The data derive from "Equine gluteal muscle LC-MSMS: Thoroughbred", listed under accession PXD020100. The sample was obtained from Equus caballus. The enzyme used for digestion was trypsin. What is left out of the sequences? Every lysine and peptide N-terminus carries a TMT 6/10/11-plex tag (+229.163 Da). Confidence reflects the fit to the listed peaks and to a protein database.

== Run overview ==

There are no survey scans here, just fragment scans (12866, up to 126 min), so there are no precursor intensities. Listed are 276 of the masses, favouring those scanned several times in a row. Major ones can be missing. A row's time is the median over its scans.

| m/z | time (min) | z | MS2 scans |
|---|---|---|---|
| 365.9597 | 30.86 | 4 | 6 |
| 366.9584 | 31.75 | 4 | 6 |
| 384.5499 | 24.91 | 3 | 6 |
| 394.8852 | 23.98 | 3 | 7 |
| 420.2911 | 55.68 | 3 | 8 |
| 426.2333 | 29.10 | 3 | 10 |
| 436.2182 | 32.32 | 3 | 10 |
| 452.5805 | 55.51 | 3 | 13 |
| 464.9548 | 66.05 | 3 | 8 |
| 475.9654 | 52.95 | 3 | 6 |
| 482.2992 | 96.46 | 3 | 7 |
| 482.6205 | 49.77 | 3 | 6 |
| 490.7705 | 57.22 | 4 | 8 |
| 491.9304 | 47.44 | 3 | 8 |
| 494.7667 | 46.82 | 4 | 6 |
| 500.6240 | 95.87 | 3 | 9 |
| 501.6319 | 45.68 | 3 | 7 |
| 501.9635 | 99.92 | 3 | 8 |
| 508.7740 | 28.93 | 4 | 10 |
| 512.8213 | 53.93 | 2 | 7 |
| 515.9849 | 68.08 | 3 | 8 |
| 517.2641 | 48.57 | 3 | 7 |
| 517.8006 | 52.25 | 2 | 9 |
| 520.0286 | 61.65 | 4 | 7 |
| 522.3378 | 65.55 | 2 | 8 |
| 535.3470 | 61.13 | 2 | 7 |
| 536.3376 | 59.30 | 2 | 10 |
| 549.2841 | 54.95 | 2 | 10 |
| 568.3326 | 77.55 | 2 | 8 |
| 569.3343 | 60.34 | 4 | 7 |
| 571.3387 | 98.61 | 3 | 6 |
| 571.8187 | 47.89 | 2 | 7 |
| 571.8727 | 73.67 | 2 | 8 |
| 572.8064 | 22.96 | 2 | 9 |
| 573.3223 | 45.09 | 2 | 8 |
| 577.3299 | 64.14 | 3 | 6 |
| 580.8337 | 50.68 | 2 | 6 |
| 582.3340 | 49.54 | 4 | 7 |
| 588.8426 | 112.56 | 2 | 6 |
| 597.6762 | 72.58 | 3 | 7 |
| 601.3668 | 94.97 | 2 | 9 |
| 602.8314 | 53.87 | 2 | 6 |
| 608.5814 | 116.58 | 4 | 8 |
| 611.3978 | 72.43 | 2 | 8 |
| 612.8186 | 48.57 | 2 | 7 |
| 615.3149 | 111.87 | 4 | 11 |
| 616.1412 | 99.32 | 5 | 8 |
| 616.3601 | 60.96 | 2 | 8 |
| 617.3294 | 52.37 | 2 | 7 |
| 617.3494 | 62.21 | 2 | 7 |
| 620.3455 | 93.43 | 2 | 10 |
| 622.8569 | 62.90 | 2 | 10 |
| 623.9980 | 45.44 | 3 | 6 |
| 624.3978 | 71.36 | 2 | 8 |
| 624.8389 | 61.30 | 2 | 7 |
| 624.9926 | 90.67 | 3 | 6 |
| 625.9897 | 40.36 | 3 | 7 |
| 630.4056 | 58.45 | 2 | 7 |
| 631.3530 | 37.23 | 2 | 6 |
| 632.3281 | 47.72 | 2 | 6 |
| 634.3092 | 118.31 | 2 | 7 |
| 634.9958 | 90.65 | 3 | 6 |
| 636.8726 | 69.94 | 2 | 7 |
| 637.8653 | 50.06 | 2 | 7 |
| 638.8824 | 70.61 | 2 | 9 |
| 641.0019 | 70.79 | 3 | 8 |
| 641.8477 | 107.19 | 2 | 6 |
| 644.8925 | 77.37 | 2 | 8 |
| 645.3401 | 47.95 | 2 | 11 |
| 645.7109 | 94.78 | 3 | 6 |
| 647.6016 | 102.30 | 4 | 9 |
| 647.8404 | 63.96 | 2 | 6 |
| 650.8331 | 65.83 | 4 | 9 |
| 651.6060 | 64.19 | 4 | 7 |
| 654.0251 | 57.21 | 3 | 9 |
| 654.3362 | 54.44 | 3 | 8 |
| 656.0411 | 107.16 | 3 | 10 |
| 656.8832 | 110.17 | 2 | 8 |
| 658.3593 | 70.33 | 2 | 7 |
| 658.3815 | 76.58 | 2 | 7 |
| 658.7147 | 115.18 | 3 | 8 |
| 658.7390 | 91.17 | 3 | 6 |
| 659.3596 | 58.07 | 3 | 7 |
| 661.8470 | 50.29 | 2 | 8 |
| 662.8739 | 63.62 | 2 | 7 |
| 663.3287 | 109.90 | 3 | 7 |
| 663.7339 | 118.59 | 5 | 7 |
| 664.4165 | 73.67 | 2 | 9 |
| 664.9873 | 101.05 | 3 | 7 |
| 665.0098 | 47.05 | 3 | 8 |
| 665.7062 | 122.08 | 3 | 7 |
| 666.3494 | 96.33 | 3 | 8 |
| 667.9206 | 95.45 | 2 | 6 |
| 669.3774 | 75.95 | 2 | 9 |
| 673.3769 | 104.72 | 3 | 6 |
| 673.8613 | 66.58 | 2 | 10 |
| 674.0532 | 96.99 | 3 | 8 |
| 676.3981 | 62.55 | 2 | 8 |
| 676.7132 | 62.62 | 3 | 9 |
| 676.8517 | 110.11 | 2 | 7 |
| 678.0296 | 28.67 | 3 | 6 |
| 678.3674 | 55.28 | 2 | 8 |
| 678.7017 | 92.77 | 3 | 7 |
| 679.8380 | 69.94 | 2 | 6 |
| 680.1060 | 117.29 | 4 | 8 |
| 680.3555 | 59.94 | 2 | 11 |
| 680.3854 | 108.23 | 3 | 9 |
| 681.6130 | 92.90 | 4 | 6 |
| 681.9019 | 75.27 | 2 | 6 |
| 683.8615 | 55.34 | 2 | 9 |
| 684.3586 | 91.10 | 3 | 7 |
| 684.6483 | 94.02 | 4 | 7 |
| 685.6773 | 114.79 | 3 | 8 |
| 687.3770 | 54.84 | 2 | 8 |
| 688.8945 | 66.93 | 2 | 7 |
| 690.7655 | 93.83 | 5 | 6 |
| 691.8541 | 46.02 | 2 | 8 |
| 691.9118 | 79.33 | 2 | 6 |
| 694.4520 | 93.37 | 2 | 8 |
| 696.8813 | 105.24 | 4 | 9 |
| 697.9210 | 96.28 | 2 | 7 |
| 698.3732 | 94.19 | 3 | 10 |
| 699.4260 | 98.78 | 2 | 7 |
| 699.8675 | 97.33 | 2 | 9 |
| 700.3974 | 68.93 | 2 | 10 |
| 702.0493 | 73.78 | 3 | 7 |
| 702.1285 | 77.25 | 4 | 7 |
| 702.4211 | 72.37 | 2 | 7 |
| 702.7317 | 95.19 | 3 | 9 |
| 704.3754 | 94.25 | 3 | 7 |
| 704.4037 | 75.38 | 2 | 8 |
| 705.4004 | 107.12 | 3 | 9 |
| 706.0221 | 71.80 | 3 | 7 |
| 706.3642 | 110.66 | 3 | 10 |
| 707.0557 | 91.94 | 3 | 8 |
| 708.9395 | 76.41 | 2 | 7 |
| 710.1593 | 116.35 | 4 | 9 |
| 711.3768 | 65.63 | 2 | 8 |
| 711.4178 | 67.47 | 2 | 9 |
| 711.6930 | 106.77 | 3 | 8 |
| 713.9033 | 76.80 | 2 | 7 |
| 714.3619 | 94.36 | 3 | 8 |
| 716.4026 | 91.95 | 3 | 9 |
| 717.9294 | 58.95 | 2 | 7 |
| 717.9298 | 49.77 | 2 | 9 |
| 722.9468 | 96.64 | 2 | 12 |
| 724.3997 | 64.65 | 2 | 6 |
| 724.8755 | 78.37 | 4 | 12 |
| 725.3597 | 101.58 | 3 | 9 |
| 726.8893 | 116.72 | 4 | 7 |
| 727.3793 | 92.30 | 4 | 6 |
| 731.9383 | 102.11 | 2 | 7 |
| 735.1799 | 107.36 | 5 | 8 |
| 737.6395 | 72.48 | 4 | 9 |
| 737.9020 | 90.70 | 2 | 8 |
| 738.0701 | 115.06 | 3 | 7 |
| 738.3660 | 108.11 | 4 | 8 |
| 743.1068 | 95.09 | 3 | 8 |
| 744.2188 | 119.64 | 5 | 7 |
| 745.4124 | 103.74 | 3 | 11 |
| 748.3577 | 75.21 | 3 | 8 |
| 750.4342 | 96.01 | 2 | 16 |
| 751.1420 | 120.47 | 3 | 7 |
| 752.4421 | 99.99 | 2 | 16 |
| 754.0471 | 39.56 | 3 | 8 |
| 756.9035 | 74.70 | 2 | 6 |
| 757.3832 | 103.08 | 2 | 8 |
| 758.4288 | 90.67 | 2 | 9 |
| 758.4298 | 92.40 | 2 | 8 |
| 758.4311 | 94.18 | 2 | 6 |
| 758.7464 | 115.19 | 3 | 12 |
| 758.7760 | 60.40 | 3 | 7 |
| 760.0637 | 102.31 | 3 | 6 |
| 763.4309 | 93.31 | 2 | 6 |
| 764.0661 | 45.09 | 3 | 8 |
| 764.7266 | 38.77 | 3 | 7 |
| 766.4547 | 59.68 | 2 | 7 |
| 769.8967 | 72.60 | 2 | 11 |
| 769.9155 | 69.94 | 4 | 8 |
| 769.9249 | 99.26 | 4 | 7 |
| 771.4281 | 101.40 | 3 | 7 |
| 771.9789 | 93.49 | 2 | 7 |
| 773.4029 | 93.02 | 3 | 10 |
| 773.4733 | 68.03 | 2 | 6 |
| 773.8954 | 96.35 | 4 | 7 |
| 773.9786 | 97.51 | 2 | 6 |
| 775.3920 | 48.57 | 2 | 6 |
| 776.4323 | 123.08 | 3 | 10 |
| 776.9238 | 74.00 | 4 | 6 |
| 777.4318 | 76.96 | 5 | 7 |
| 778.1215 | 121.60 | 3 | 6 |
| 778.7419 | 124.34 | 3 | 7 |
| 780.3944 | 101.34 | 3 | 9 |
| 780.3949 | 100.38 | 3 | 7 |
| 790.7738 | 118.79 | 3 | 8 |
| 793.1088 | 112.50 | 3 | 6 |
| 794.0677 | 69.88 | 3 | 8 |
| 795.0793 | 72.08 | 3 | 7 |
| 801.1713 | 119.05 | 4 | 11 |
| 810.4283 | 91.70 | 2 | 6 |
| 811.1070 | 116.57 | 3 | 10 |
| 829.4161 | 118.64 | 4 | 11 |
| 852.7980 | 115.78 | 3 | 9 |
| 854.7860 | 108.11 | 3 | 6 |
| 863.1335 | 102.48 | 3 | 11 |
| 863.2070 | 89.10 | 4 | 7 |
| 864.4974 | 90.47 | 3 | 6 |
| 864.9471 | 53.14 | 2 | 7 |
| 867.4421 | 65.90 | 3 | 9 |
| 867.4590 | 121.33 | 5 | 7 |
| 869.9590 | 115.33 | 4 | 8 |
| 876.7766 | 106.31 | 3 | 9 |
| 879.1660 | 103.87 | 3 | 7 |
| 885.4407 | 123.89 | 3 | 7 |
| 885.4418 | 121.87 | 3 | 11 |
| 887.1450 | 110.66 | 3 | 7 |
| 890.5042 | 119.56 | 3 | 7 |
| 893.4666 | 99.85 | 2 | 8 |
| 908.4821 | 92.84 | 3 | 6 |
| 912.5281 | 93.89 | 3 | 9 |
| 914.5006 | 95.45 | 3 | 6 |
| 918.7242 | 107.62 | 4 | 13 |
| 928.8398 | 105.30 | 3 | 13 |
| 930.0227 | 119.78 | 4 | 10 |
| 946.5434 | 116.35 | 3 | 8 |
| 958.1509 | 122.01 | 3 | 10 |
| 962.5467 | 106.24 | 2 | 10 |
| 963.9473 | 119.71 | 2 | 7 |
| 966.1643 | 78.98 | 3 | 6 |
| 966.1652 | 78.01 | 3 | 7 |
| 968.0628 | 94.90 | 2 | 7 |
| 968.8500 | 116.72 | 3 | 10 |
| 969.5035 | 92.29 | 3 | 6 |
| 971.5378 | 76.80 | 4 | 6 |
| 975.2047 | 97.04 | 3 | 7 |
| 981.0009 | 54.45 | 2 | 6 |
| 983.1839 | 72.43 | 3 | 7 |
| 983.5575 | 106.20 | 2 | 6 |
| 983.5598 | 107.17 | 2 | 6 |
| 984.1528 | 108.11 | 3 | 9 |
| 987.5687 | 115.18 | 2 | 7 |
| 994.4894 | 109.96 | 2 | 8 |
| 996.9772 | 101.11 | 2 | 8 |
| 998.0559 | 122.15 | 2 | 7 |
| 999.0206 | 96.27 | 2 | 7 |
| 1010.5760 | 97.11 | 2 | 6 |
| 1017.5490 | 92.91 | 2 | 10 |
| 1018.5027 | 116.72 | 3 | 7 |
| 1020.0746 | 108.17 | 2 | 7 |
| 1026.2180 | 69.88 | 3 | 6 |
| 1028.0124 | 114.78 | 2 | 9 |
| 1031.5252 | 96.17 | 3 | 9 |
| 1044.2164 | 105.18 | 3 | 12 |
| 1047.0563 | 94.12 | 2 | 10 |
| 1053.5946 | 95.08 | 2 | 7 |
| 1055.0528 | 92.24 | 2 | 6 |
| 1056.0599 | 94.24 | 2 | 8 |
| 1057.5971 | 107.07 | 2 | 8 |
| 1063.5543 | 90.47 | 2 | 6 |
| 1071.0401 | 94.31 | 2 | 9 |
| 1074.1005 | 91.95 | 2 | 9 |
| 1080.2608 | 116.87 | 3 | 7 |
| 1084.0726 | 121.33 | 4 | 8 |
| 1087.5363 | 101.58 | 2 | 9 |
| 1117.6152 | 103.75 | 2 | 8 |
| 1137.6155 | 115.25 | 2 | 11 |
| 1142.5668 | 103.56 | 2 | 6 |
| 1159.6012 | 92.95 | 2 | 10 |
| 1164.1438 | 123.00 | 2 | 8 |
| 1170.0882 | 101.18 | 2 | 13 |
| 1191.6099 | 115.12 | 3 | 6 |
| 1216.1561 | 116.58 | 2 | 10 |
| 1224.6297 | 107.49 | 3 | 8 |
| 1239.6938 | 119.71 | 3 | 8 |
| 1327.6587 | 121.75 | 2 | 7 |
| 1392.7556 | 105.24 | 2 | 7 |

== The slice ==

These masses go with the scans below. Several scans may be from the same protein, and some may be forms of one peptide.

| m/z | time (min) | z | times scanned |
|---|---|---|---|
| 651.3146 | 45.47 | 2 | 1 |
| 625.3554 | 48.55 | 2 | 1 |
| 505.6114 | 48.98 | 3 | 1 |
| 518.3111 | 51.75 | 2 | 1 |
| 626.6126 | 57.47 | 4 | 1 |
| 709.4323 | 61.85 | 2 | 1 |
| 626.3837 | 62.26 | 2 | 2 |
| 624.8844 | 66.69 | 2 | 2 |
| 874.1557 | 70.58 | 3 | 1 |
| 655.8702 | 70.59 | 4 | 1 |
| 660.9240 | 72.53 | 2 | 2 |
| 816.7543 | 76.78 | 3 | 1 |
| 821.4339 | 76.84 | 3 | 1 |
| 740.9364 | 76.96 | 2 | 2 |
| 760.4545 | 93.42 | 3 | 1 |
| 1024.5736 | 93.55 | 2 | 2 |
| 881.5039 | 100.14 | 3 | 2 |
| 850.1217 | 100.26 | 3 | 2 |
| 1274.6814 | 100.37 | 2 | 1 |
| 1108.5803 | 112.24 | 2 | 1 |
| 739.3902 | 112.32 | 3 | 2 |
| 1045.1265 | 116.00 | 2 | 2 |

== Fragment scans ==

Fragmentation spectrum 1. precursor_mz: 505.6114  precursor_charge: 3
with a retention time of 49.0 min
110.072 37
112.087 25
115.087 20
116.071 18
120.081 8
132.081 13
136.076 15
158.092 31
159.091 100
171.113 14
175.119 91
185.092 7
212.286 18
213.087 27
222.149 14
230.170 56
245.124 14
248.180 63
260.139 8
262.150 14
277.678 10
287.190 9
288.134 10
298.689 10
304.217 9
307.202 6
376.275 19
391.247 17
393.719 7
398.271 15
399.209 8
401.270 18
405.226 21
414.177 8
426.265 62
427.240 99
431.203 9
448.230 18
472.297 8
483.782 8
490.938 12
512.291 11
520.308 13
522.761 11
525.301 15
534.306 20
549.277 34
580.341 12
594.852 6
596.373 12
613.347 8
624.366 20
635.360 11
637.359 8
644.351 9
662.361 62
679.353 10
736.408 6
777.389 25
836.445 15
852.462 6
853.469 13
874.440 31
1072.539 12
Fragment annotation: 175.119 (y1) | 262.150 (y2) | 448.230 (y3) | 549.277 (y4) | 662.361 (y5) | 777.389 (y6) | 874.440 (y7) | 1072.539 (y9) | 287.190 (b1) | 222.149 (b2^2) | 853.469 (b6) | 427.240 (b6^2) | 483.782 (b7^2) | 534.306 (b8^2) | 158.092 (y1-17) | 245.124 (y2-17) | 431.203 (y3-17) | 644.351 (y5-18) | 426.265 (b2-17) | 624.366 (b4-17) | 836.445 (b6-17) | 525.301 (b8-18^2) | 185.092 (int. PD-28) | 213.087 (int. PD) | 260.139 (int. TW-28) | 288.134 (int. TW) | 112.087 (imm. R-17) | 159.091 (imm. W) | 230.170 (tag ion)
Peptide candidates: {"GRPTPDITWSR": "high"}

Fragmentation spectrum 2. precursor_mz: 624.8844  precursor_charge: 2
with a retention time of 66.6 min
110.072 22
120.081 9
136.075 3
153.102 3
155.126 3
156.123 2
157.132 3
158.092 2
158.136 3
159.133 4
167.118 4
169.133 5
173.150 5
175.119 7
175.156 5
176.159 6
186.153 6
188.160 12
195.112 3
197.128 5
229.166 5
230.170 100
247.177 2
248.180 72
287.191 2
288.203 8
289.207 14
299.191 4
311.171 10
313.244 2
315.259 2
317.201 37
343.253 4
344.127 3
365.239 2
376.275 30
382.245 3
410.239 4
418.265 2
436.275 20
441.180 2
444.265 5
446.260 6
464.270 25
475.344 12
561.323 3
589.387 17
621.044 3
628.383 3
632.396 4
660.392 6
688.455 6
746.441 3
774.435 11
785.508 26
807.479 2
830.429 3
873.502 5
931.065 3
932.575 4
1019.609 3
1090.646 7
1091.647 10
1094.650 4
Fragment annotation: 376.275 (y1) | 475.344 (y2) | 589.387 (y3) | 688.455 (y4) | 785.508 (y5) | 932.575 (y6) | 317.201 (b1) | 464.270 (b2) | 561.323 (b3) | 660.392 (b4) | 774.435 (b5) | 873.502 (b6) | 446.260 (b2-18) | 289.207 (a1) | 436.275 (a2) | 632.396 (a4) | 746.441 (a5) | 311.171 (int. PVN) | 410.239 (int. PVNV) | 120.081 (imm. F) | 230.170 (tag ion)
Peptide candidates: {"SFPVNVK": "high"}

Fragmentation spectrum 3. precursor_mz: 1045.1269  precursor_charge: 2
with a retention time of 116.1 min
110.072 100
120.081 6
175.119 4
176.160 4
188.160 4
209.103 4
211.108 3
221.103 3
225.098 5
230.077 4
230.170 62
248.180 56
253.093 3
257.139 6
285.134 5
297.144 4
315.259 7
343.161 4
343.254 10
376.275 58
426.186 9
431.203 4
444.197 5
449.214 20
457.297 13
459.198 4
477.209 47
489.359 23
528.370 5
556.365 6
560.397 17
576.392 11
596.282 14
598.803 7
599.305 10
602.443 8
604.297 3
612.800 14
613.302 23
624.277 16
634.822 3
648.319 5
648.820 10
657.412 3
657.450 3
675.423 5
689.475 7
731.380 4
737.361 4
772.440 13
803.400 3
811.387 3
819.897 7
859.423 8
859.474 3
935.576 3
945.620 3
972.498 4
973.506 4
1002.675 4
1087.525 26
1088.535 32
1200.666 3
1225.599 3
Fragment annotation: 376.275 (y1) | 489.359 (y2) | 576.392 (y3) | 689.475 (y4) | 1002.675 (y7) | 343.254 (b1) | 457.297 (b2) | 556.365 (b3) | 657.412 (b4) | 772.440 (b5) | 859.474 (b6) | 1200.666 (b9) | 315.259 (a1) | 528.370 (a3) | 230.170 (tag ion)
Peptide candidates: {"INVTDSLDLTVLSIK": "high"}

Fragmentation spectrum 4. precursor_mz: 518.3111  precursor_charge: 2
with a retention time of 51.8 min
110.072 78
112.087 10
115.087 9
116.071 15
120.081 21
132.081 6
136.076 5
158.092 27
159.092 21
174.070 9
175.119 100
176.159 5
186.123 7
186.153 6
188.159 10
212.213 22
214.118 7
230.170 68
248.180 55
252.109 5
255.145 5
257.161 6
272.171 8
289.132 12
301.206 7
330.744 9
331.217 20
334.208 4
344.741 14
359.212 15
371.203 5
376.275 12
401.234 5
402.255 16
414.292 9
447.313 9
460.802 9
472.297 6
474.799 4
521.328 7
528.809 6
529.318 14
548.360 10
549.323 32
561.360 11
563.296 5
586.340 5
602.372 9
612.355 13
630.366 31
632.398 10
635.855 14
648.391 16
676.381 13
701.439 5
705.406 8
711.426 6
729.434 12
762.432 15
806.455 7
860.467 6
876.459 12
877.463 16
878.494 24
Fragment annotation: 175.119 (y1) | 705.406 (y6) | 331.217 (b1) | 402.255 (b2) | 549.323 (b3) | 648.391 (b4) | 762.432 (b5) | 158.092 (y1-17) | 257.161 (y2-17) | 371.203 (y3-17) | 521.328 (a3) | 112.087 (imm. R-17) | 120.081 (imm. F) | 230.170 (tag ion)
Peptide candidates: {"TAFVNVR": "high"}
Further peaks fit a co-eluting peptide: ELGTVMR [z=2] - 472.297 (b2) | 529.318 (b3) | 563.296 (y5) | 630.366 (b4) | 676.381 (y6) | 729.434 (b5)

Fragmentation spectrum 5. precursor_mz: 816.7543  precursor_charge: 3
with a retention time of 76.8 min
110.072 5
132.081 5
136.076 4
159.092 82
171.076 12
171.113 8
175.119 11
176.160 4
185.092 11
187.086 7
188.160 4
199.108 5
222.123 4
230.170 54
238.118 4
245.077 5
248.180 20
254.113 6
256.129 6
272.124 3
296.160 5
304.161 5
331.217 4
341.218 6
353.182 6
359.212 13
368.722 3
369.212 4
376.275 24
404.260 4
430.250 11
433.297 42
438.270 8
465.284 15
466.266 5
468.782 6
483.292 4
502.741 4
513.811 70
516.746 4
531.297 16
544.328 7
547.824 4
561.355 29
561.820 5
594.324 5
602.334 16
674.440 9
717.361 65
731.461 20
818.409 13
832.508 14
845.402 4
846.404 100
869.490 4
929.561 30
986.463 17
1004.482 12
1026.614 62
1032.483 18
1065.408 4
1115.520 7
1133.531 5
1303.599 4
Fragment annotation: 376.275 (y1) | 433.297 (y2) | 561.355 (y3) | 674.440 (y4) | 731.461 (y5) | 832.508 (y6) | 929.561 (y7) | 465.284 (y7^2) | 1026.614 (y8) | 513.811 (y8^2) | 359.212 (b1) | 430.250 (b2) | 531.297 (b3) | 602.334 (b4) | 717.361 (b5) | 846.404 (b6) | 1032.483 (b7) | 1133.531 (b8) | 544.328 (y3-17) | 1115.520 (b8-18) | 1303.599 (b10-18) | 331.217 (a1) | 818.409 (a6) | 1004.482 (a7) | 171.113 (int. GL) | 199.108 (int. TP) | 238.118 (int. PTG-18) | 245.077 (int. DE) | 256.129 (int. PTG) | 296.160 (int. TPP) | 353.182 (int. PPTG) | 369.212 (int. PTGL) | 466.266 (int. PPTGL) | 594.324 (int. PPTGLQ) | 159.092 (imm. W) | 230.170 (tag ion)
Peptide candidates: {"EATADEWTTSTPPTGLQGK": "high"}

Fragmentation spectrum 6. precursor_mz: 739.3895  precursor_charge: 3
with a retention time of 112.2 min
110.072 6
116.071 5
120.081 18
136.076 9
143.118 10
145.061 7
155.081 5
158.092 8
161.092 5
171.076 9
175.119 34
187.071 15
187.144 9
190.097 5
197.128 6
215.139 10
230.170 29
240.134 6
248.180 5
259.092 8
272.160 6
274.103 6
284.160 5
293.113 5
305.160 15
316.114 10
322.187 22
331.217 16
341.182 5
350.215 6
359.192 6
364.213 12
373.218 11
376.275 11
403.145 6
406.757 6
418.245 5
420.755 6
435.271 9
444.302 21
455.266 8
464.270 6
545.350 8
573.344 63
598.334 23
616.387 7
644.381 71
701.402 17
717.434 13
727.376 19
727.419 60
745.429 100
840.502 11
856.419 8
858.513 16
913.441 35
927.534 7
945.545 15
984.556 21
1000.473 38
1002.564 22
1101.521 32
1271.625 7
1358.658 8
Fragment annotation: 175.119 (y1) | 322.187 (y2) | 435.271 (y3) | 598.334 (y4) | 727.376 (y5) | 856.419 (y6) | 913.441 (y7) | 1000.473 (y8) | 1101.521 (y9) | 1271.625 (y11) | 1358.658 (y12) | 331.217 (b1) | 444.302 (b2) | 573.344 (b3) | 644.381 (b4) | 745.429 (b5) | 858.513 (b6) | 945.545 (b7) | 1002.564 (b8) | 158.092 (y1-17) | 305.160 (y2-17) | 418.245 (y3-17) | 727.419 (b5-18) | 840.502 (b6-18) | 927.534 (b7-18) | 984.556 (b8-18) | 545.350 (a3) | 616.387 (a4) | 717.434 (a5) | 145.061 (int. SG) | 187.071 (int. GE) | 187.144 (int. TI-28) | 197.128 (int. TI-18) | 215.139 (int. TI) | 259.092 (int. EE) | 272.160 (int. GLT) | 274.103 (int. SGE) | 293.113 (int. EY) | 316.114 (int. GEE) | 359.192 (int. TISG) | 403.145 (int. SGEE) | 120.081 (imm. F) | 136.076 (imm. Y) | 230.170 (tag ion)
Peptide candidates: {"TLEATISGLTSGEEYIFR": "high"}

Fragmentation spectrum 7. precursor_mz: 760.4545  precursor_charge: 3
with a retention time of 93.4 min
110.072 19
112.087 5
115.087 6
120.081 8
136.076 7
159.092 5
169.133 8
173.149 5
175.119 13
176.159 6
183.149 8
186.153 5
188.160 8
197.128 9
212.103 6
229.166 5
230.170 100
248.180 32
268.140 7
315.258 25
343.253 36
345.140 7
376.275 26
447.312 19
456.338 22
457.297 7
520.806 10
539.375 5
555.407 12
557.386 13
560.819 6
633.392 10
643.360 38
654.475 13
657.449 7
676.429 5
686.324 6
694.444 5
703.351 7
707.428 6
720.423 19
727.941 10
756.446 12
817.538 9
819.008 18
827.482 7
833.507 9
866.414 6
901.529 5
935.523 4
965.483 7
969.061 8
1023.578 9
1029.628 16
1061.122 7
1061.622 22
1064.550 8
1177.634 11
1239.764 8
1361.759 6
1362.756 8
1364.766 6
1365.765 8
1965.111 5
Fragment annotation: 376.275 (y1) | 447.312 (y2) | 633.392 (y3) | 720.423 (y4) | 833.507 (y5) | 1029.628 (y7) | 1239.764 (y9) | 819.008 (y13^2) | 969.061 (y16^2) | 343.253 (b1) | 457.297 (b2) | 643.360 (b4) | 756.446 (b5) | 827.482 (b6) | 520.806 (b8^2) | 1023.578 (b8-17) | 560.819 (b9-17^2) | 315.258 (a1) | 112.087 (imm. R-17) | 159.092 (imm. W) | 230.170 (tag ion)
Peptide candidates: {"INADIAGRPLPVISWAK": "high"}

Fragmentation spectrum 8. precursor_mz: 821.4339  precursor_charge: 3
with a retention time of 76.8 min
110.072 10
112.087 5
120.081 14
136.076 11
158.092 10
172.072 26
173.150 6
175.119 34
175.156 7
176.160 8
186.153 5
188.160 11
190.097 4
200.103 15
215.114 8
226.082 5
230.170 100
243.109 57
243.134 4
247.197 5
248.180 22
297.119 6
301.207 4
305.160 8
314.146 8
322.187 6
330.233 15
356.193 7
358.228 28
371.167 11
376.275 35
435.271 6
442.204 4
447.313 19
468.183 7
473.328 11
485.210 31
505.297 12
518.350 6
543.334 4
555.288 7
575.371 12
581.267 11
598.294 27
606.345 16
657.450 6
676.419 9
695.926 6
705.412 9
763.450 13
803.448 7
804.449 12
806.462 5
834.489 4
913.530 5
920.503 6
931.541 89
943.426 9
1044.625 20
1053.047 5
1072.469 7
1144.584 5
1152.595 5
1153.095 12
Fragment annotation: 175.119 (y1) | 322.187 (y2) | 943.426 (y7) | 1072.469 (y8) | 1053.047 (y15^2) | 358.228 (b1) | 505.297 (b2) | 606.345 (b3) | 705.412 (b4) | 806.462 (b5) | 920.503 (b6) | 695.926 (b8^2) | 158.092 (y1-17) | 305.160 (y2-17) | 330.233 (a1) | 112.087 (imm. R-17) | 120.081 (imm. F) | 136.076 (imm. Y) | 230.170 (tag ion)
Peptide candidates: {"QFTVTNLKENTEYNFR": "high"}

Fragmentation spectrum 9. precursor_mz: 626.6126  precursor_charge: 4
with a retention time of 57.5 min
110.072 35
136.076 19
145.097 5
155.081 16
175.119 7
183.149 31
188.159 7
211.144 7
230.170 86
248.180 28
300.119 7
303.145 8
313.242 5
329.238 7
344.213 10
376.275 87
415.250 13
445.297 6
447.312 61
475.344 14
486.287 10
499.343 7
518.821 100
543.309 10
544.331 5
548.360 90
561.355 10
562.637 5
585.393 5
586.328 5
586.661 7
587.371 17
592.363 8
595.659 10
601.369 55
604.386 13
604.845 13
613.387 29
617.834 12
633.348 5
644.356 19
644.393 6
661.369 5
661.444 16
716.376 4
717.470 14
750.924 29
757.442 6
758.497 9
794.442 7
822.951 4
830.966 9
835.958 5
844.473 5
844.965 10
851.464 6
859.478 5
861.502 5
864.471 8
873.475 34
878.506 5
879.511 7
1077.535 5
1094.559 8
Fragment annotation: 376.275 (y1) | 447.312 (y2) | 548.360 (y3) | 661.444 (y4) | 758.497 (y5) | 344.213 (b1) | 415.250 (b2) | 486.287 (b3) | 543.309 (b4) | 644.356 (b5) | 757.442 (b6) | 844.473 (b7) | 601.369 (b8^2) | 750.924 (b11^2) | 794.442 (b12^2) | 844.965 (b13^2) | 873.475 (b14^2) | 592.363 (b8-18^2) | 835.958 (b13-18^2) | 864.471 (b14-18^2) | 155.081 (int. GP) | 183.149 (int. PI-28) | 211.144 (int. PI) | 300.119 (int. PSD) | 445.297 (int. SK) | 230.170 (tag ion)
Peptide candidates: {"NAAGTISKPSDSTGPITAK": "high"}

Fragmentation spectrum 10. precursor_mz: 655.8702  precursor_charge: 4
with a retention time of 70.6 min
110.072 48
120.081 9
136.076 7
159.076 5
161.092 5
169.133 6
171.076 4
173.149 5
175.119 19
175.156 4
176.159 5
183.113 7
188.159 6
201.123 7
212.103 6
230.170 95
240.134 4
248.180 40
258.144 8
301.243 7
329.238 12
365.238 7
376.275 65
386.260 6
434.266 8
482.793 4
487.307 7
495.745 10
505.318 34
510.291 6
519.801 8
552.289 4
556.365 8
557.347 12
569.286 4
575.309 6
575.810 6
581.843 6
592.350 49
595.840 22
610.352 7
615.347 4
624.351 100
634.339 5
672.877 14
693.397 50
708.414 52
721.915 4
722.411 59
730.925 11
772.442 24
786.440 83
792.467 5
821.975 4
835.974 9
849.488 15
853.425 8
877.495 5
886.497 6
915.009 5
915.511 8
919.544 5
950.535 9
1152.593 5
Fragment annotation: 376.275 (y1) | 505.318 (y2) | 592.350 (y3) | 693.397 (y4) | 792.467 (y5) | 849.488 (y6) | 950.535 (y7) | 329.238 (b1) | 557.347 (b3) | 434.266 (b6^2) | 482.793 (b7^2) | 595.840 (b9^2) | 624.351 (b10^2) | 672.877 (b11^2) | 722.411 (b12^2) | 786.440 (b13^2) | 835.974 (b14^2) | 886.497 (b15^2) | 915.009 (b16^2) | 487.307 (y2-18) | 615.347 (b10-18^2) | 301.243 (a1) | 159.076 (int. TG) | 183.113 (int. VT-18) | 201.123 (int. VT) | 240.134 (int. VTG-18) | 258.144 (int. VTG) | 230.170 (tag ion) | 915.511 (b16^2 iso1)
Peptide candidates: {"VLDRPGPPEGPVQVTGVTSEK": "high"}

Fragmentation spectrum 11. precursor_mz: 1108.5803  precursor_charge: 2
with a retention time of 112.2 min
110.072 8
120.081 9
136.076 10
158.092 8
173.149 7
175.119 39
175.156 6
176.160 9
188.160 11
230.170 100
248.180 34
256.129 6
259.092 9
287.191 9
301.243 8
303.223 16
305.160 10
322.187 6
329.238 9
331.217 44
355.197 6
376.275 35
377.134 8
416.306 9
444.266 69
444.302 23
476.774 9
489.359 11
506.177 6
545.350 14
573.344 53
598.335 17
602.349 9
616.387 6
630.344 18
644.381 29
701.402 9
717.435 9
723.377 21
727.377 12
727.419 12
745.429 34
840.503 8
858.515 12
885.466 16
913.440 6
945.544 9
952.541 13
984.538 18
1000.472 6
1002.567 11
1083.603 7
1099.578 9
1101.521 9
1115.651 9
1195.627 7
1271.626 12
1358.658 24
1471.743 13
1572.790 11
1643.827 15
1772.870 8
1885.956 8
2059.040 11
Same neutral mass as scan 6, at another charge and at about the same time. Recurring here: scan 6's y2, y4, y5, y7, y8, y9, y11 and y12.
Fragment annotation: 175.119 (y1) | 322.187 (y2) | 598.335 (y4) | 727.377 (y5) | 913.440 (y7) | 1000.472 (y8) | 1101.521 (y9) | 1271.626 (y11) | 1358.658 (y12) | 1471.743 (y13) | 1572.790 (y14) | 1643.827 (y15) | 1772.870 (y16) | 1885.956 (y17) | 331.217 (b1) | 444.302 (b2) | 573.344 (b3) | 644.381 (b4) | 745.429 (b5) | 858.515 (b6) | 945.544 (b7) | 1002.567 (b8) | 1115.651 (b9) | 158.092 (y1-17) | 305.160 (y2-17) | 727.419 (b5-18) | 840.503 (b6-18) | 303.223 (a1) | 416.306 (a2) | 545.350 (a3) | 616.387 (a4) | 717.435 (a5) | 1099.578 (parent-18^2) | 259.092 (int. EE) | 120.081 (imm. F) | 136.076 (imm. Y) | 230.170 (tag ion)
Peptide candidates: {"TLEATISGLTSGEEYIFR": "high"}

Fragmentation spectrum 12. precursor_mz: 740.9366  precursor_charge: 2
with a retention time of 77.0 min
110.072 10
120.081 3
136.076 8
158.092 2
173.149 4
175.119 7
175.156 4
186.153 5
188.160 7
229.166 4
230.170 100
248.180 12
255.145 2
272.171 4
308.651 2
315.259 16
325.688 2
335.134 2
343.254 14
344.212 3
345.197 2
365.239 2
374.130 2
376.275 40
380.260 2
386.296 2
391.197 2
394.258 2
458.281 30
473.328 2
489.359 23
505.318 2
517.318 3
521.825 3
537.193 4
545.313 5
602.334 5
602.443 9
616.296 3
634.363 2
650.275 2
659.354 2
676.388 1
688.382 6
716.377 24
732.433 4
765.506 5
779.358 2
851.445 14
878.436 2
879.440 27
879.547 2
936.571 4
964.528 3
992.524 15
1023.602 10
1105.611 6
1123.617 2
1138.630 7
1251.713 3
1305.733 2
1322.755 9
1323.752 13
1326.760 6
Fragment annotation: 376.275 (y1) | 489.359 (y2) | 602.443 (y3) | 765.506 (y4) | 879.547 (y5) | 936.571 (y6) | 1023.602 (y7) | 1138.630 (y8) | 343.254 (b1) | 458.281 (b2) | 545.313 (b3) | 602.334 (b4) | 716.377 (b5) | 879.440 (b6) | 992.524 (b7) | 1105.611 (b8) | 315.259 (a1) | 517.318 (a3) | 688.382 (a5) | 851.445 (a6) | 964.528 (a7) | 732.433 (parent-17^2) | 335.134 (int. GNY) | 374.130 (int. DSGN) | 391.197 (int. NYI) | 136.076 (imm. Y) | 230.170 (tag ion)
Peptide candidates: {"IDSGNYILK": "high"}

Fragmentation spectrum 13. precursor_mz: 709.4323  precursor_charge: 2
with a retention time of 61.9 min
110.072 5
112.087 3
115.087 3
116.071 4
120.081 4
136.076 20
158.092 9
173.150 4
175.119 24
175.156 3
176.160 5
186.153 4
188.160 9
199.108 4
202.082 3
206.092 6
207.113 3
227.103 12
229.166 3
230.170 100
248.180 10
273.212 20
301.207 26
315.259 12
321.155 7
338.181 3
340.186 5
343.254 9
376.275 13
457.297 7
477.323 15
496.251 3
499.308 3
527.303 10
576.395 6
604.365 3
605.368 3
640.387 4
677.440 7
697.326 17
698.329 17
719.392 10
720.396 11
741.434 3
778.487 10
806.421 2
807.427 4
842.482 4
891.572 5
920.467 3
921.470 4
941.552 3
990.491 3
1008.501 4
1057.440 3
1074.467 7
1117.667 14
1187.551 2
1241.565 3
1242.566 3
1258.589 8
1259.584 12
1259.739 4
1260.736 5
Fragment annotation: 376.275 (y1) | 477.323 (y2) | 576.395 (y3) | 677.440 (y4) | 778.487 (y5) | 891.572 (y6) | 1117.667 (y8) | 301.207 (b1) | 527.303 (b3) | 640.387 (b4) | 741.434 (b5) | 842.482 (b6) | 941.552 (b7) | 273.212 (a1) | 499.308 (a3) | 340.186 (int. PEI) | 230.170 (tag ion)
Peptide candidates: {"APEITTVTK": "high"}
Further peaks fit a co-eluting peptide: INFDSNSAYR [z=2] - 175.119 (y1) | 338.181 (y2) | 457.297 (b2) | 496.251 (y4) | 604.365 (b3) | 697.326 (y6) | 719.392 (b4) | 806.421 (b5) | 920.467 (b6)

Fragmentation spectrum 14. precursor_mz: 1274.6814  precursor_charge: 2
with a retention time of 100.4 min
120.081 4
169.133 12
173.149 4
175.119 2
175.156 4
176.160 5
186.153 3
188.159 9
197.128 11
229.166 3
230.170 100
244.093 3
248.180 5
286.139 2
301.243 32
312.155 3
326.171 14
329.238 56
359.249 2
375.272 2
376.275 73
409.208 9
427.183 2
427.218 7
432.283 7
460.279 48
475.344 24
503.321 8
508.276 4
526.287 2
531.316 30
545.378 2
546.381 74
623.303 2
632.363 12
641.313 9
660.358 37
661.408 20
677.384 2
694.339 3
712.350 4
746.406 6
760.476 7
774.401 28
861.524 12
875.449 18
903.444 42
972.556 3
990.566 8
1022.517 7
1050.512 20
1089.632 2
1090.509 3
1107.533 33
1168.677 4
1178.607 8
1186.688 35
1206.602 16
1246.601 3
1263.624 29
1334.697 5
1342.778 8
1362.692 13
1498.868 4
Fragment annotation: 376.275 (y1) | 475.344 (y2) | 546.381 (y3) | 661.408 (y4) | 760.476 (y5) | 861.524 (y6) | 990.566 (y7) | 1089.632 (y8) | 1186.688 (y9) | 1342.778 (y11) | 1498.868 (y13) | 329.238 (b1) | 460.279 (b2) | 531.316 (b3) | 660.358 (b4) | 774.401 (b5) | 903.444 (b6) | 1050.512 (b7) | 1107.533 (b8) | 1206.602 (b9) | 1263.624 (b10) | 1362.692 (b11) | 359.249 (y1-17) | 972.556 (y7-18) | 1168.677 (y9-18) | 1090.509 (b8-17) | 1246.601 (b10-17) | 301.243 (a1) | 432.283 (a2) | 503.321 (a3) | 632.363 (a4) | 746.406 (a5) | 875.449 (a6) | 1022.517 (a7) | 1178.607 (a9) | 1334.697 (a11) | 169.133 (int. VP-28) | 197.128 (int. VP) | 244.093 (int. EN) | 286.139 (int. VDA) | 326.171 (int. PVE) | 427.218 (int. PVET) | 526.287 (int. PVETV) | 641.313 (int. PVETVD) | 120.081 (imm. F) | 230.170 (tag ion)
Peptide candidates: {"VMAENEFGVGVPVETVDAVK": "high"}

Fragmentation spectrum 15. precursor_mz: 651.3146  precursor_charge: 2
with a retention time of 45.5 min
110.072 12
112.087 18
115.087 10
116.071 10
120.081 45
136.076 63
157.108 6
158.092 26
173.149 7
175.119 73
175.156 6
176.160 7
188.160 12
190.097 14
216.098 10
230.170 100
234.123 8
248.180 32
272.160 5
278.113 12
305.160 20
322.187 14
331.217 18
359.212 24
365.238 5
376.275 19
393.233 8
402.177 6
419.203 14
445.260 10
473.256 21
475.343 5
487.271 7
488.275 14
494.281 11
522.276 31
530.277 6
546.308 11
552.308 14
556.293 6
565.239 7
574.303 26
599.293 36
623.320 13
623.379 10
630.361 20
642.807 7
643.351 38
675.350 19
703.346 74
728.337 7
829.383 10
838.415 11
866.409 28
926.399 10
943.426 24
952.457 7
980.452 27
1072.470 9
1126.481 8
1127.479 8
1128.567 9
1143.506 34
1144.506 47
Against scan 8, the neutral mass is about 1160.67 Da lighter. Shared peaks include scan 8's y1, y2 and y7.
Fragment annotation: 175.119 (y1) | 322.187 (y2) | 599.293 (y4) | 728.337 (y5) | 829.383 (y6) | 943.426 (y7) | 359.212 (b1) | 473.256 (b2) | 574.303 (b3) | 703.346 (b4) | 866.409 (b5) | 980.452 (b6) | 157.108 (y1-18) | 158.092 (y1-17) | 305.160 (y2-17) | 419.203 (y3-17) | 926.399 (y7-17) | 556.293 (b3-18) | 331.217 (a1) | 445.260 (a2) | 546.308 (a3) | 675.350 (a4) | 838.415 (a5) | 952.457 (a6) | 642.807 (parent-17^2) | 216.098 (int. NT) | 278.113 (int. YN) | 112.087 (imm. R-17) | 120.081 (imm. F) | 136.076 (imm. Y) | 230.170 (tag ion)
Peptide candidates: {"ENTEYNFR": "high"}

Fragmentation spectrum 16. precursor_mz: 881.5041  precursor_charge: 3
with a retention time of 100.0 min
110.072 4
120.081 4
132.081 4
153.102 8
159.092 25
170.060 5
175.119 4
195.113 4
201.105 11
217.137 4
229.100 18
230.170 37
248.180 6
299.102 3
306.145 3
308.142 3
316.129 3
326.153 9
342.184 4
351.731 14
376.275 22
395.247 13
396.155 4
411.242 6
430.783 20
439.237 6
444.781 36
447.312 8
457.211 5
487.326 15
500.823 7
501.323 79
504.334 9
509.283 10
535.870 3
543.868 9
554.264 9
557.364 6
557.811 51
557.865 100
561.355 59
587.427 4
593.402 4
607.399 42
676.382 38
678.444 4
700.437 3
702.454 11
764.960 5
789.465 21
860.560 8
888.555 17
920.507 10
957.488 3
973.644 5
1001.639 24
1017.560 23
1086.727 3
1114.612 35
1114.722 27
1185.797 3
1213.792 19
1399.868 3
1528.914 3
Fragment annotation: 376.275 (y1) | 447.312 (y2) | 504.334 (y3) | 561.355 (y4) | 676.382 (y5) | 789.465 (y6) | 920.507 (y7) | 1017.560 (y8) | 509.283 (y8^2) | 1114.612 (y9) | 557.811 (y9^2) | 587.427 (b1) | 702.454 (b2) | 351.731 (b2^2) | 395.247 (b3^2) | 888.555 (b4) | 444.781 (b4^2) | 1001.639 (b5) | 501.323 (b5^2) | 1114.722 (b6) | 557.865 (b6^2) | 1213.792 (b7) | 607.399 (b7^2) | 1399.868 (b8) | 700.437 (b8^2) | 1528.914 (b9) | 764.960 (b9^2) | 860.560 (a4) | 973.644 (a5) | 1086.727 (a6) | 1185.797 (a7) | 195.113 (int. PP) | 201.105 (int. PM-28) | 229.100 (int. PM) | 316.129 (int. WE) | 326.153 (int. PPM) | 342.184 (int. PMI) | 439.237 (int. PPMI) | 457.211 (int. PMID) | 554.264 (int. PPMID) | 159.092 (imm. W) | 230.170 (tag ion)
Peptide candidates: {"KDSVILVWEPPMIDGGAK": "high"}

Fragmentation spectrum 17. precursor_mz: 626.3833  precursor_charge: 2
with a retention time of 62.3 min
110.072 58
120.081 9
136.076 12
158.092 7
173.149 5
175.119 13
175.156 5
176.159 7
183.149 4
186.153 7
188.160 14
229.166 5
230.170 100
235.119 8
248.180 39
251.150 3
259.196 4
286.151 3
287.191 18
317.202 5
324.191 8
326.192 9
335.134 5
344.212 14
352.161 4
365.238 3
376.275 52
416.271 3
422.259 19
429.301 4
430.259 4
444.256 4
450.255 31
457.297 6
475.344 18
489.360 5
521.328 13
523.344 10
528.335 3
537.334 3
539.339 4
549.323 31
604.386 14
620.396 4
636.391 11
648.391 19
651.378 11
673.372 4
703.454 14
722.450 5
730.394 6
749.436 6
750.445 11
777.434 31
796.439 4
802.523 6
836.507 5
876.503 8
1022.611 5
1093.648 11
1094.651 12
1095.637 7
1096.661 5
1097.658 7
Fragment annotation: 376.275 (y1) | 475.344 (y2) | 604.386 (y3) | 703.454 (y4) | 802.523 (y5) | 287.191 (b1) | 450.255 (b2) | 549.323 (b3) | 648.391 (b4) | 777.434 (b5) | 876.503 (b6) | 259.196 (a1) | 422.259 (a2) | 521.328 (a3) | 620.396 (a4) | 749.436 (a5) | 136.076 (imm. Y) | 230.170 (tag ion)
Peptide candidates: {"GYVVEVK": "high"}

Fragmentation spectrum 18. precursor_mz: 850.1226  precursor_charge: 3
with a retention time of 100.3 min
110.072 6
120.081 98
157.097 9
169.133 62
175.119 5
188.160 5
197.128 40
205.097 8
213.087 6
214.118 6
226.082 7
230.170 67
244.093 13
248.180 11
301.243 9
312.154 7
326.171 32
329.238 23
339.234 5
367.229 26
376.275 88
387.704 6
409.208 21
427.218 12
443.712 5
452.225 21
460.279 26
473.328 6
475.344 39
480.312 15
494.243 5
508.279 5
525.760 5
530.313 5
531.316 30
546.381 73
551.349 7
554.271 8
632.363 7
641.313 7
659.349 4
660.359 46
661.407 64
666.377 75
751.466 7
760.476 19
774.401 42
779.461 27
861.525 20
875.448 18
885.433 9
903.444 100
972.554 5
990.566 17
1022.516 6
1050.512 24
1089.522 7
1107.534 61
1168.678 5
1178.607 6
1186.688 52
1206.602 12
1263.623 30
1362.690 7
Same neutral mass as scan 14, in a different charge state and at about the same time. The peaks in common include scan 14's y1, y2, y3, y4, y5, y6, y7 and y9.
Fragment annotation: 376.275 (y1) | 475.344 (y2) | 546.381 (y3) | 661.407 (y4) | 760.476 (y5) | 861.525 (y6) | 990.566 (y7) | 1186.688 (y9) | 329.238 (b1) | 460.279 (b2) | 531.316 (b3) | 660.359 (b4) | 774.401 (b5) | 903.444 (b6) | 1050.512 (b7) | 1107.534 (b8) | 1206.602 (b9) | 1263.623 (b10) | 1362.690 (b11) | 972.554 (y7-18) | 1168.678 (y9-18) | 885.433 (b6-18) | 1089.522 (b8-18) | 301.243 (a1) | 632.363 (a4) | 875.448 (a6) | 1022.516 (a7) | 1178.607 (a9) | 157.097 (int. GV) | 169.133 (int. VP-28) | 197.128 (int. VP) | 205.097 (int. FG) | 214.118 (int. GVG) | 226.082 (int. EN-18) | 244.093 (int. EN) | 326.171 (int. PVE) | 427.218 (int. PVET) | 641.313 (int. PVETVD) | 120.081 (imm. F) | 230.170 (tag ion)
Peptide candidates: {"VMAENEFGVGVPVETVDAVK": "high"}

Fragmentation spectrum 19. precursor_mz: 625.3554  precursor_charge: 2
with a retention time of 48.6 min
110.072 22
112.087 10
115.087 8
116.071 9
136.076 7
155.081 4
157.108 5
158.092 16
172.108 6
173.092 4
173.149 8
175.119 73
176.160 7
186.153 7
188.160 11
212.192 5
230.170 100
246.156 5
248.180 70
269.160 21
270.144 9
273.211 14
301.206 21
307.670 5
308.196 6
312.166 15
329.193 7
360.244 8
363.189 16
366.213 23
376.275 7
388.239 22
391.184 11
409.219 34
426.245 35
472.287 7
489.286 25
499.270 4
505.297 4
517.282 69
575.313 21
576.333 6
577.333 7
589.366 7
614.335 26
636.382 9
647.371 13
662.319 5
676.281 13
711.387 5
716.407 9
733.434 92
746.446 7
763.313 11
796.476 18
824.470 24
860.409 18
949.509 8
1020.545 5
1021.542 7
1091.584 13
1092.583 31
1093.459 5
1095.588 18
Fragment annotation: 175.119 (y1) | 329.193 (y3) | 426.245 (y4) | 636.382 (y6) | 733.434 (y7) | 949.509 (y9) | 301.206 (b1) | 388.239 (b2) | 517.282 (b3) | 614.335 (b4) | 711.387 (b5) | 824.470 (b6) | 157.108 (y1-18) | 158.092 (y1-17) | 312.166 (y3-17) | 409.219 (y4-17) | 716.407 (y7-17) | 499.270 (b3-18) | 273.211 (a1) | 360.244 (a2) | 489.286 (a3) | 796.476 (a6) | 155.081 (int. PG) | 308.196 (int. PPL) | 112.087 (imm. R-17) | 230.170 (tag ion)
Peptide candidates: {"ASEPPLPPGR": "high"}

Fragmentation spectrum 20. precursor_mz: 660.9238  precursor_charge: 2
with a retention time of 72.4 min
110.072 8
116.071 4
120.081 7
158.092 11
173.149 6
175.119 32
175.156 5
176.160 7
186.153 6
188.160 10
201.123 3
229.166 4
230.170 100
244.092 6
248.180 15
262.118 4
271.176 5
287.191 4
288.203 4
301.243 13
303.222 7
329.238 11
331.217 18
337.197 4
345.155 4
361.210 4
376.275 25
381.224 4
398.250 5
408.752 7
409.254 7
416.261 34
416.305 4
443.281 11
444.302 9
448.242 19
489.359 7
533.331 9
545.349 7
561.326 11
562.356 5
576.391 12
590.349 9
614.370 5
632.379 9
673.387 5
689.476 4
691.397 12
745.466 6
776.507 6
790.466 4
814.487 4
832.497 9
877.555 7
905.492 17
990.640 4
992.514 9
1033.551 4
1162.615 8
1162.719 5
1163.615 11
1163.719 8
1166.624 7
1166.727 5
Fragment annotation: 376.275 (y1) | 489.359 (y2) | 576.391 (y3) | 689.476 (y4) | 776.507 (y5) | 877.555 (y6) | 990.640 (y7) | 331.217 (b1) | 444.302 (b2) | 545.349 (b3) | 632.379 (b4) | 745.466 (b5) | 832.497 (b6) | 614.370 (b4-18) | 814.487 (b6-18) | 303.222 (a1) | 416.305 (a2) | 230.170 (tag ion)
Peptide candidates: {"TITSLSIK": "high"}
Further peaks fit a co-eluting peptide: VNFTVDQIR [z=2] - 175.119 (y1) | 288.203 (y2) | 416.261 (y3) | 443.281 (b2) | 590.349 (b3) | 691.397 (b4) | 790.466 (b5) | 905.492 (b6) | 992.514 (y8) | 1033.551 (b7)

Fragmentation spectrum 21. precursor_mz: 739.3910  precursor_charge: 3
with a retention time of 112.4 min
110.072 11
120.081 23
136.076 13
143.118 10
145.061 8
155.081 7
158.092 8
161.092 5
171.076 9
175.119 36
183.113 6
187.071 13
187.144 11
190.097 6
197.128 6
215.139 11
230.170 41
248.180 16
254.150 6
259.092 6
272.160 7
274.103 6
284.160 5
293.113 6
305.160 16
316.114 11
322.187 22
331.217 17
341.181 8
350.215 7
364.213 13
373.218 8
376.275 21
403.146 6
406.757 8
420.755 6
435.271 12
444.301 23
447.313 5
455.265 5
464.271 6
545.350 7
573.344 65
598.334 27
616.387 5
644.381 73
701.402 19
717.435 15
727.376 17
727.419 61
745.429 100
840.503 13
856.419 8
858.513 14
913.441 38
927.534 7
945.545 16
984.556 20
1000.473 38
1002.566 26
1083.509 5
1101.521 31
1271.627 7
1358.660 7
The same precursor as scan 6 and at about the same time. Shared peaks include scan 6's y4, y5, y6, y7, y8, y9, y11 and y12.
Fragment annotation: 175.119 (y1) | 322.187 (y2) | 435.271 (y3) | 598.334 (y4) | 727.376 (y5) | 856.419 (y6) | 913.441 (y7) | 1000.473 (y8) | 1101.521 (y9) | 1271.627 (y11) | 1358.660 (y12) | 331.217 (b1) | 444.301 (b2) | 573.344 (b3) | 644.381 (b4) | 745.429 (b5) | 858.513 (b6) | 945.545 (b7) | 1002.566 (b8) | 158.092 (y1-17) | 305.160 (y2-17) | 1083.509 (y9-18) | 727.419 (b5-18) | 840.503 (b6-18) | 927.534 (b7-18) | 984.556 (b8-18) | 545.350 (a3) | 616.387 (a4) | 717.435 (a5) | 145.061 (int. SG) | 187.071 (int. GE) | 187.144 (int. TI-28) | 197.128 (int. TI-18) | 215.139 (int. TI) | 254.150 (int. GLT-18) | 259.092 (int. EE) | 272.160 (int. GLT) | 274.103 (int. SGE) | 293.113 (int. EY) | 316.114 (int. GEE) | 403.146 (int. SGEE) | 120.081 (imm. F) | 136.076 (imm. Y) | 230.170 (tag ion)
Peptide candidates: {"TLEATISGLTSGEEYIFR": "high"}

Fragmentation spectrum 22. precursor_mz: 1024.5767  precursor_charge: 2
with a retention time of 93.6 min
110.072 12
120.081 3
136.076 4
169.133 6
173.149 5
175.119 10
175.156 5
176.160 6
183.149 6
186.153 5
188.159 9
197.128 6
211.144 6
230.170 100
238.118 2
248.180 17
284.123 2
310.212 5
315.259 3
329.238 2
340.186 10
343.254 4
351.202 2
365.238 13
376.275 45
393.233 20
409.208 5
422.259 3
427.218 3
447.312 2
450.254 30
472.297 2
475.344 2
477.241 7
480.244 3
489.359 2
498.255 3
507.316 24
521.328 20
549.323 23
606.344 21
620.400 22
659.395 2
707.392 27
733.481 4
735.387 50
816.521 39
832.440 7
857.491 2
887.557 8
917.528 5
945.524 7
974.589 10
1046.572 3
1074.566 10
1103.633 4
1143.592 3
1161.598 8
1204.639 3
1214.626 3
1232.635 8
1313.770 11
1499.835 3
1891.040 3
Fragment annotation: 376.275 (y1) | 507.316 (y2) | 620.400 (y3) | 816.521 (y5) | 887.557 (y6) | 974.589 (y7) | 1103.633 (y8) | 1313.770 (y10) | 1499.835 (y12) | 393.233 (b1) | 450.254 (b2) | 549.323 (b3) | 606.344 (b4) | 735.387 (b5) | 832.440 (b6) | 945.524 (b7) | 1074.566 (b8) | 1161.598 (b9) | 1232.635 (b10) | 1143.592 (b9-18) | 1214.626 (b10-18) | 365.238 (a1) | 422.259 (a2) | 521.328 (a3) | 707.392 (a5) | 917.528 (a7) | 1046.572 (a8) | 1204.639 (a10) | 169.133 (int. PV-28) | 183.149 (int. PL-28) | 197.128 (int. PV) | 211.144 (int. PL) | 284.123 (int. GEP) | 310.212 (int. PVL) | 340.186 (int. EPL) | 427.218 (int. PLES) | 498.255 (int. PLESA) | 136.076 (imm. Y) | 230.170 (tag ion)
Peptide candidates: {"YGVGEPLESAPVLMK": "high"}

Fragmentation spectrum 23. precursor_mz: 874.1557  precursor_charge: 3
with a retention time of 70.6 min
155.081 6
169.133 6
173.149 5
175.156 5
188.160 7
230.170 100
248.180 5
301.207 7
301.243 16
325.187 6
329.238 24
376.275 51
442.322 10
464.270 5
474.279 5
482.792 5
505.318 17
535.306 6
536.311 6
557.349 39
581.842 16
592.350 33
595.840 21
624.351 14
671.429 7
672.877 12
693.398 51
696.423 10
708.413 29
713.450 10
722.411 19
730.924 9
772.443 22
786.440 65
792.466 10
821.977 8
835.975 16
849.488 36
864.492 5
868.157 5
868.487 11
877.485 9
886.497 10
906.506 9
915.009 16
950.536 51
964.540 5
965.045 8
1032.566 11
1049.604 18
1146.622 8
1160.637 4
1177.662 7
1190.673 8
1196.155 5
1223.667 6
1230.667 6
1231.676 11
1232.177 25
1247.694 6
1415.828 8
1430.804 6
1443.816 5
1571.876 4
Same neutral mass as scan 10, at another charge and at about the same time. Recurring here: scan 10's b16^2, y1, y2, y3, y4, y5, y6 and y7.
Fragment annotation: 376.275 (y1) | 505.318 (y2) | 592.350 (y3) | 693.398 (y4) | 792.466 (y5) | 849.488 (y6) | 950.536 (y7) | 1049.604 (y8) | 1177.662 (y9) | 1430.804 (y12) | 877.485 (y15^2) | 1032.566 (y18^2) | 1146.622 (y20^2) | 329.238 (b1) | 442.322 (b2) | 557.349 (b3) | 713.450 (b4) | 482.792 (b7^2) | 1190.673 (b9) | 595.840 (b9^2) | 1247.694 (b10) | 624.351 (b10^2) | 672.877 (b11^2) | 1443.816 (b12) | 722.411 (b12^2) | 1571.876 (b13) | 786.440 (b13^2) | 835.975 (b14^2) | 886.497 (b15^2) | 915.009 (b16^2) | 964.540 (b17^2) | 1160.637 (y9-17) | 696.423 (b4-17) | 474.279 (b7-17^2) | 1230.667 (b10-17) | 301.243 (a1) | 1415.828 (a12) | 868.157 (parent-18^3) | 868.487 (parent-17^3) | 155.081 (int. PG) | 325.187 (int. PVQ) | 230.170 (tag ion) | 965.045 (b17^2 iso1)
Peptide candidates: {"VLDRPGPPEGPVQVTGVTSEK": "high"}

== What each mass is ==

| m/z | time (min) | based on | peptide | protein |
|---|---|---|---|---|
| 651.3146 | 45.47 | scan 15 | ENTEYNFR | TTN |
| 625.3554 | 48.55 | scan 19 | ASEPPLPPGR | TTN |
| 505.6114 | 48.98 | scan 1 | GRPTPDITWSR | TTN |
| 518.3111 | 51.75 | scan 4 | TAFVNVR | TTN |
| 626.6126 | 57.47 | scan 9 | NAAGTISKPSDSTGPITAK | TTN |
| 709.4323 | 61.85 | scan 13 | APEITTVTK | TTN |
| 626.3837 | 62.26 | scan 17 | GYVVEVK | TTN |
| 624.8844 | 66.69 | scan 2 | SFPVNVK | TTN |
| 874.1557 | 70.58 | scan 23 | VLDRPGPPEGPVQVTGVTSEK | TTN |
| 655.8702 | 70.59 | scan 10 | VLDRPGPPEGPVQVTGVTSEK | TTN |
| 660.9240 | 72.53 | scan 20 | TITSLSIK | TTN |
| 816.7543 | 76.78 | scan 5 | EATADEWTTSTPPTGLQGK | TTN |
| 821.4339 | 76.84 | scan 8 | QFTVTNLKENTEYNFR | TTN |
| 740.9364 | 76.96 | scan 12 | IDSGNYILK | TTN |
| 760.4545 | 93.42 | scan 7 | INADIAGRPLPVISWAK | TTN |
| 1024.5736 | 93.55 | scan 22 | YGVGEPLESAPVLMK | TTN |
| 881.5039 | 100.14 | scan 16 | KDSVILVWEPPMIDGGAK | TTN |
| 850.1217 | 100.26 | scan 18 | VMAENEFGVGVPVETVDAVK | TTN |
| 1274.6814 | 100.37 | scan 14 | VMAENEFGVGVPVETVDAVK | TTN |
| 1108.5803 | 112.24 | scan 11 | TLEATISGLTSGEEYIFR | TTN |
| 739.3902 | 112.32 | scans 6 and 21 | TLEATISGLTSGEEYIFR | TTN |
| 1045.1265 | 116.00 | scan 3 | INVTDSLDLTVLSIK | TTN |

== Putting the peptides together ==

- Scans 1, 2, 3, 4, 5, 6, 7, 8, 9, 10, 11, 12, 13, 14, 15, 16, 17, 18, 19, 20, 21, 22 and 23: 19 peptides of Titin (TTN, A0A5F5PKC5). These scans cover residues 23499-23507, 23632-23640, 24166-24180, 24489-24507, 24598-24625, 24689-24703, 24940-24950, 25019-25036, 25079-25098, 25926-25967, 26078-26084, 26182-26191, 26240-26257, 26338-26345 and 26699-26715 of its 34359 residues.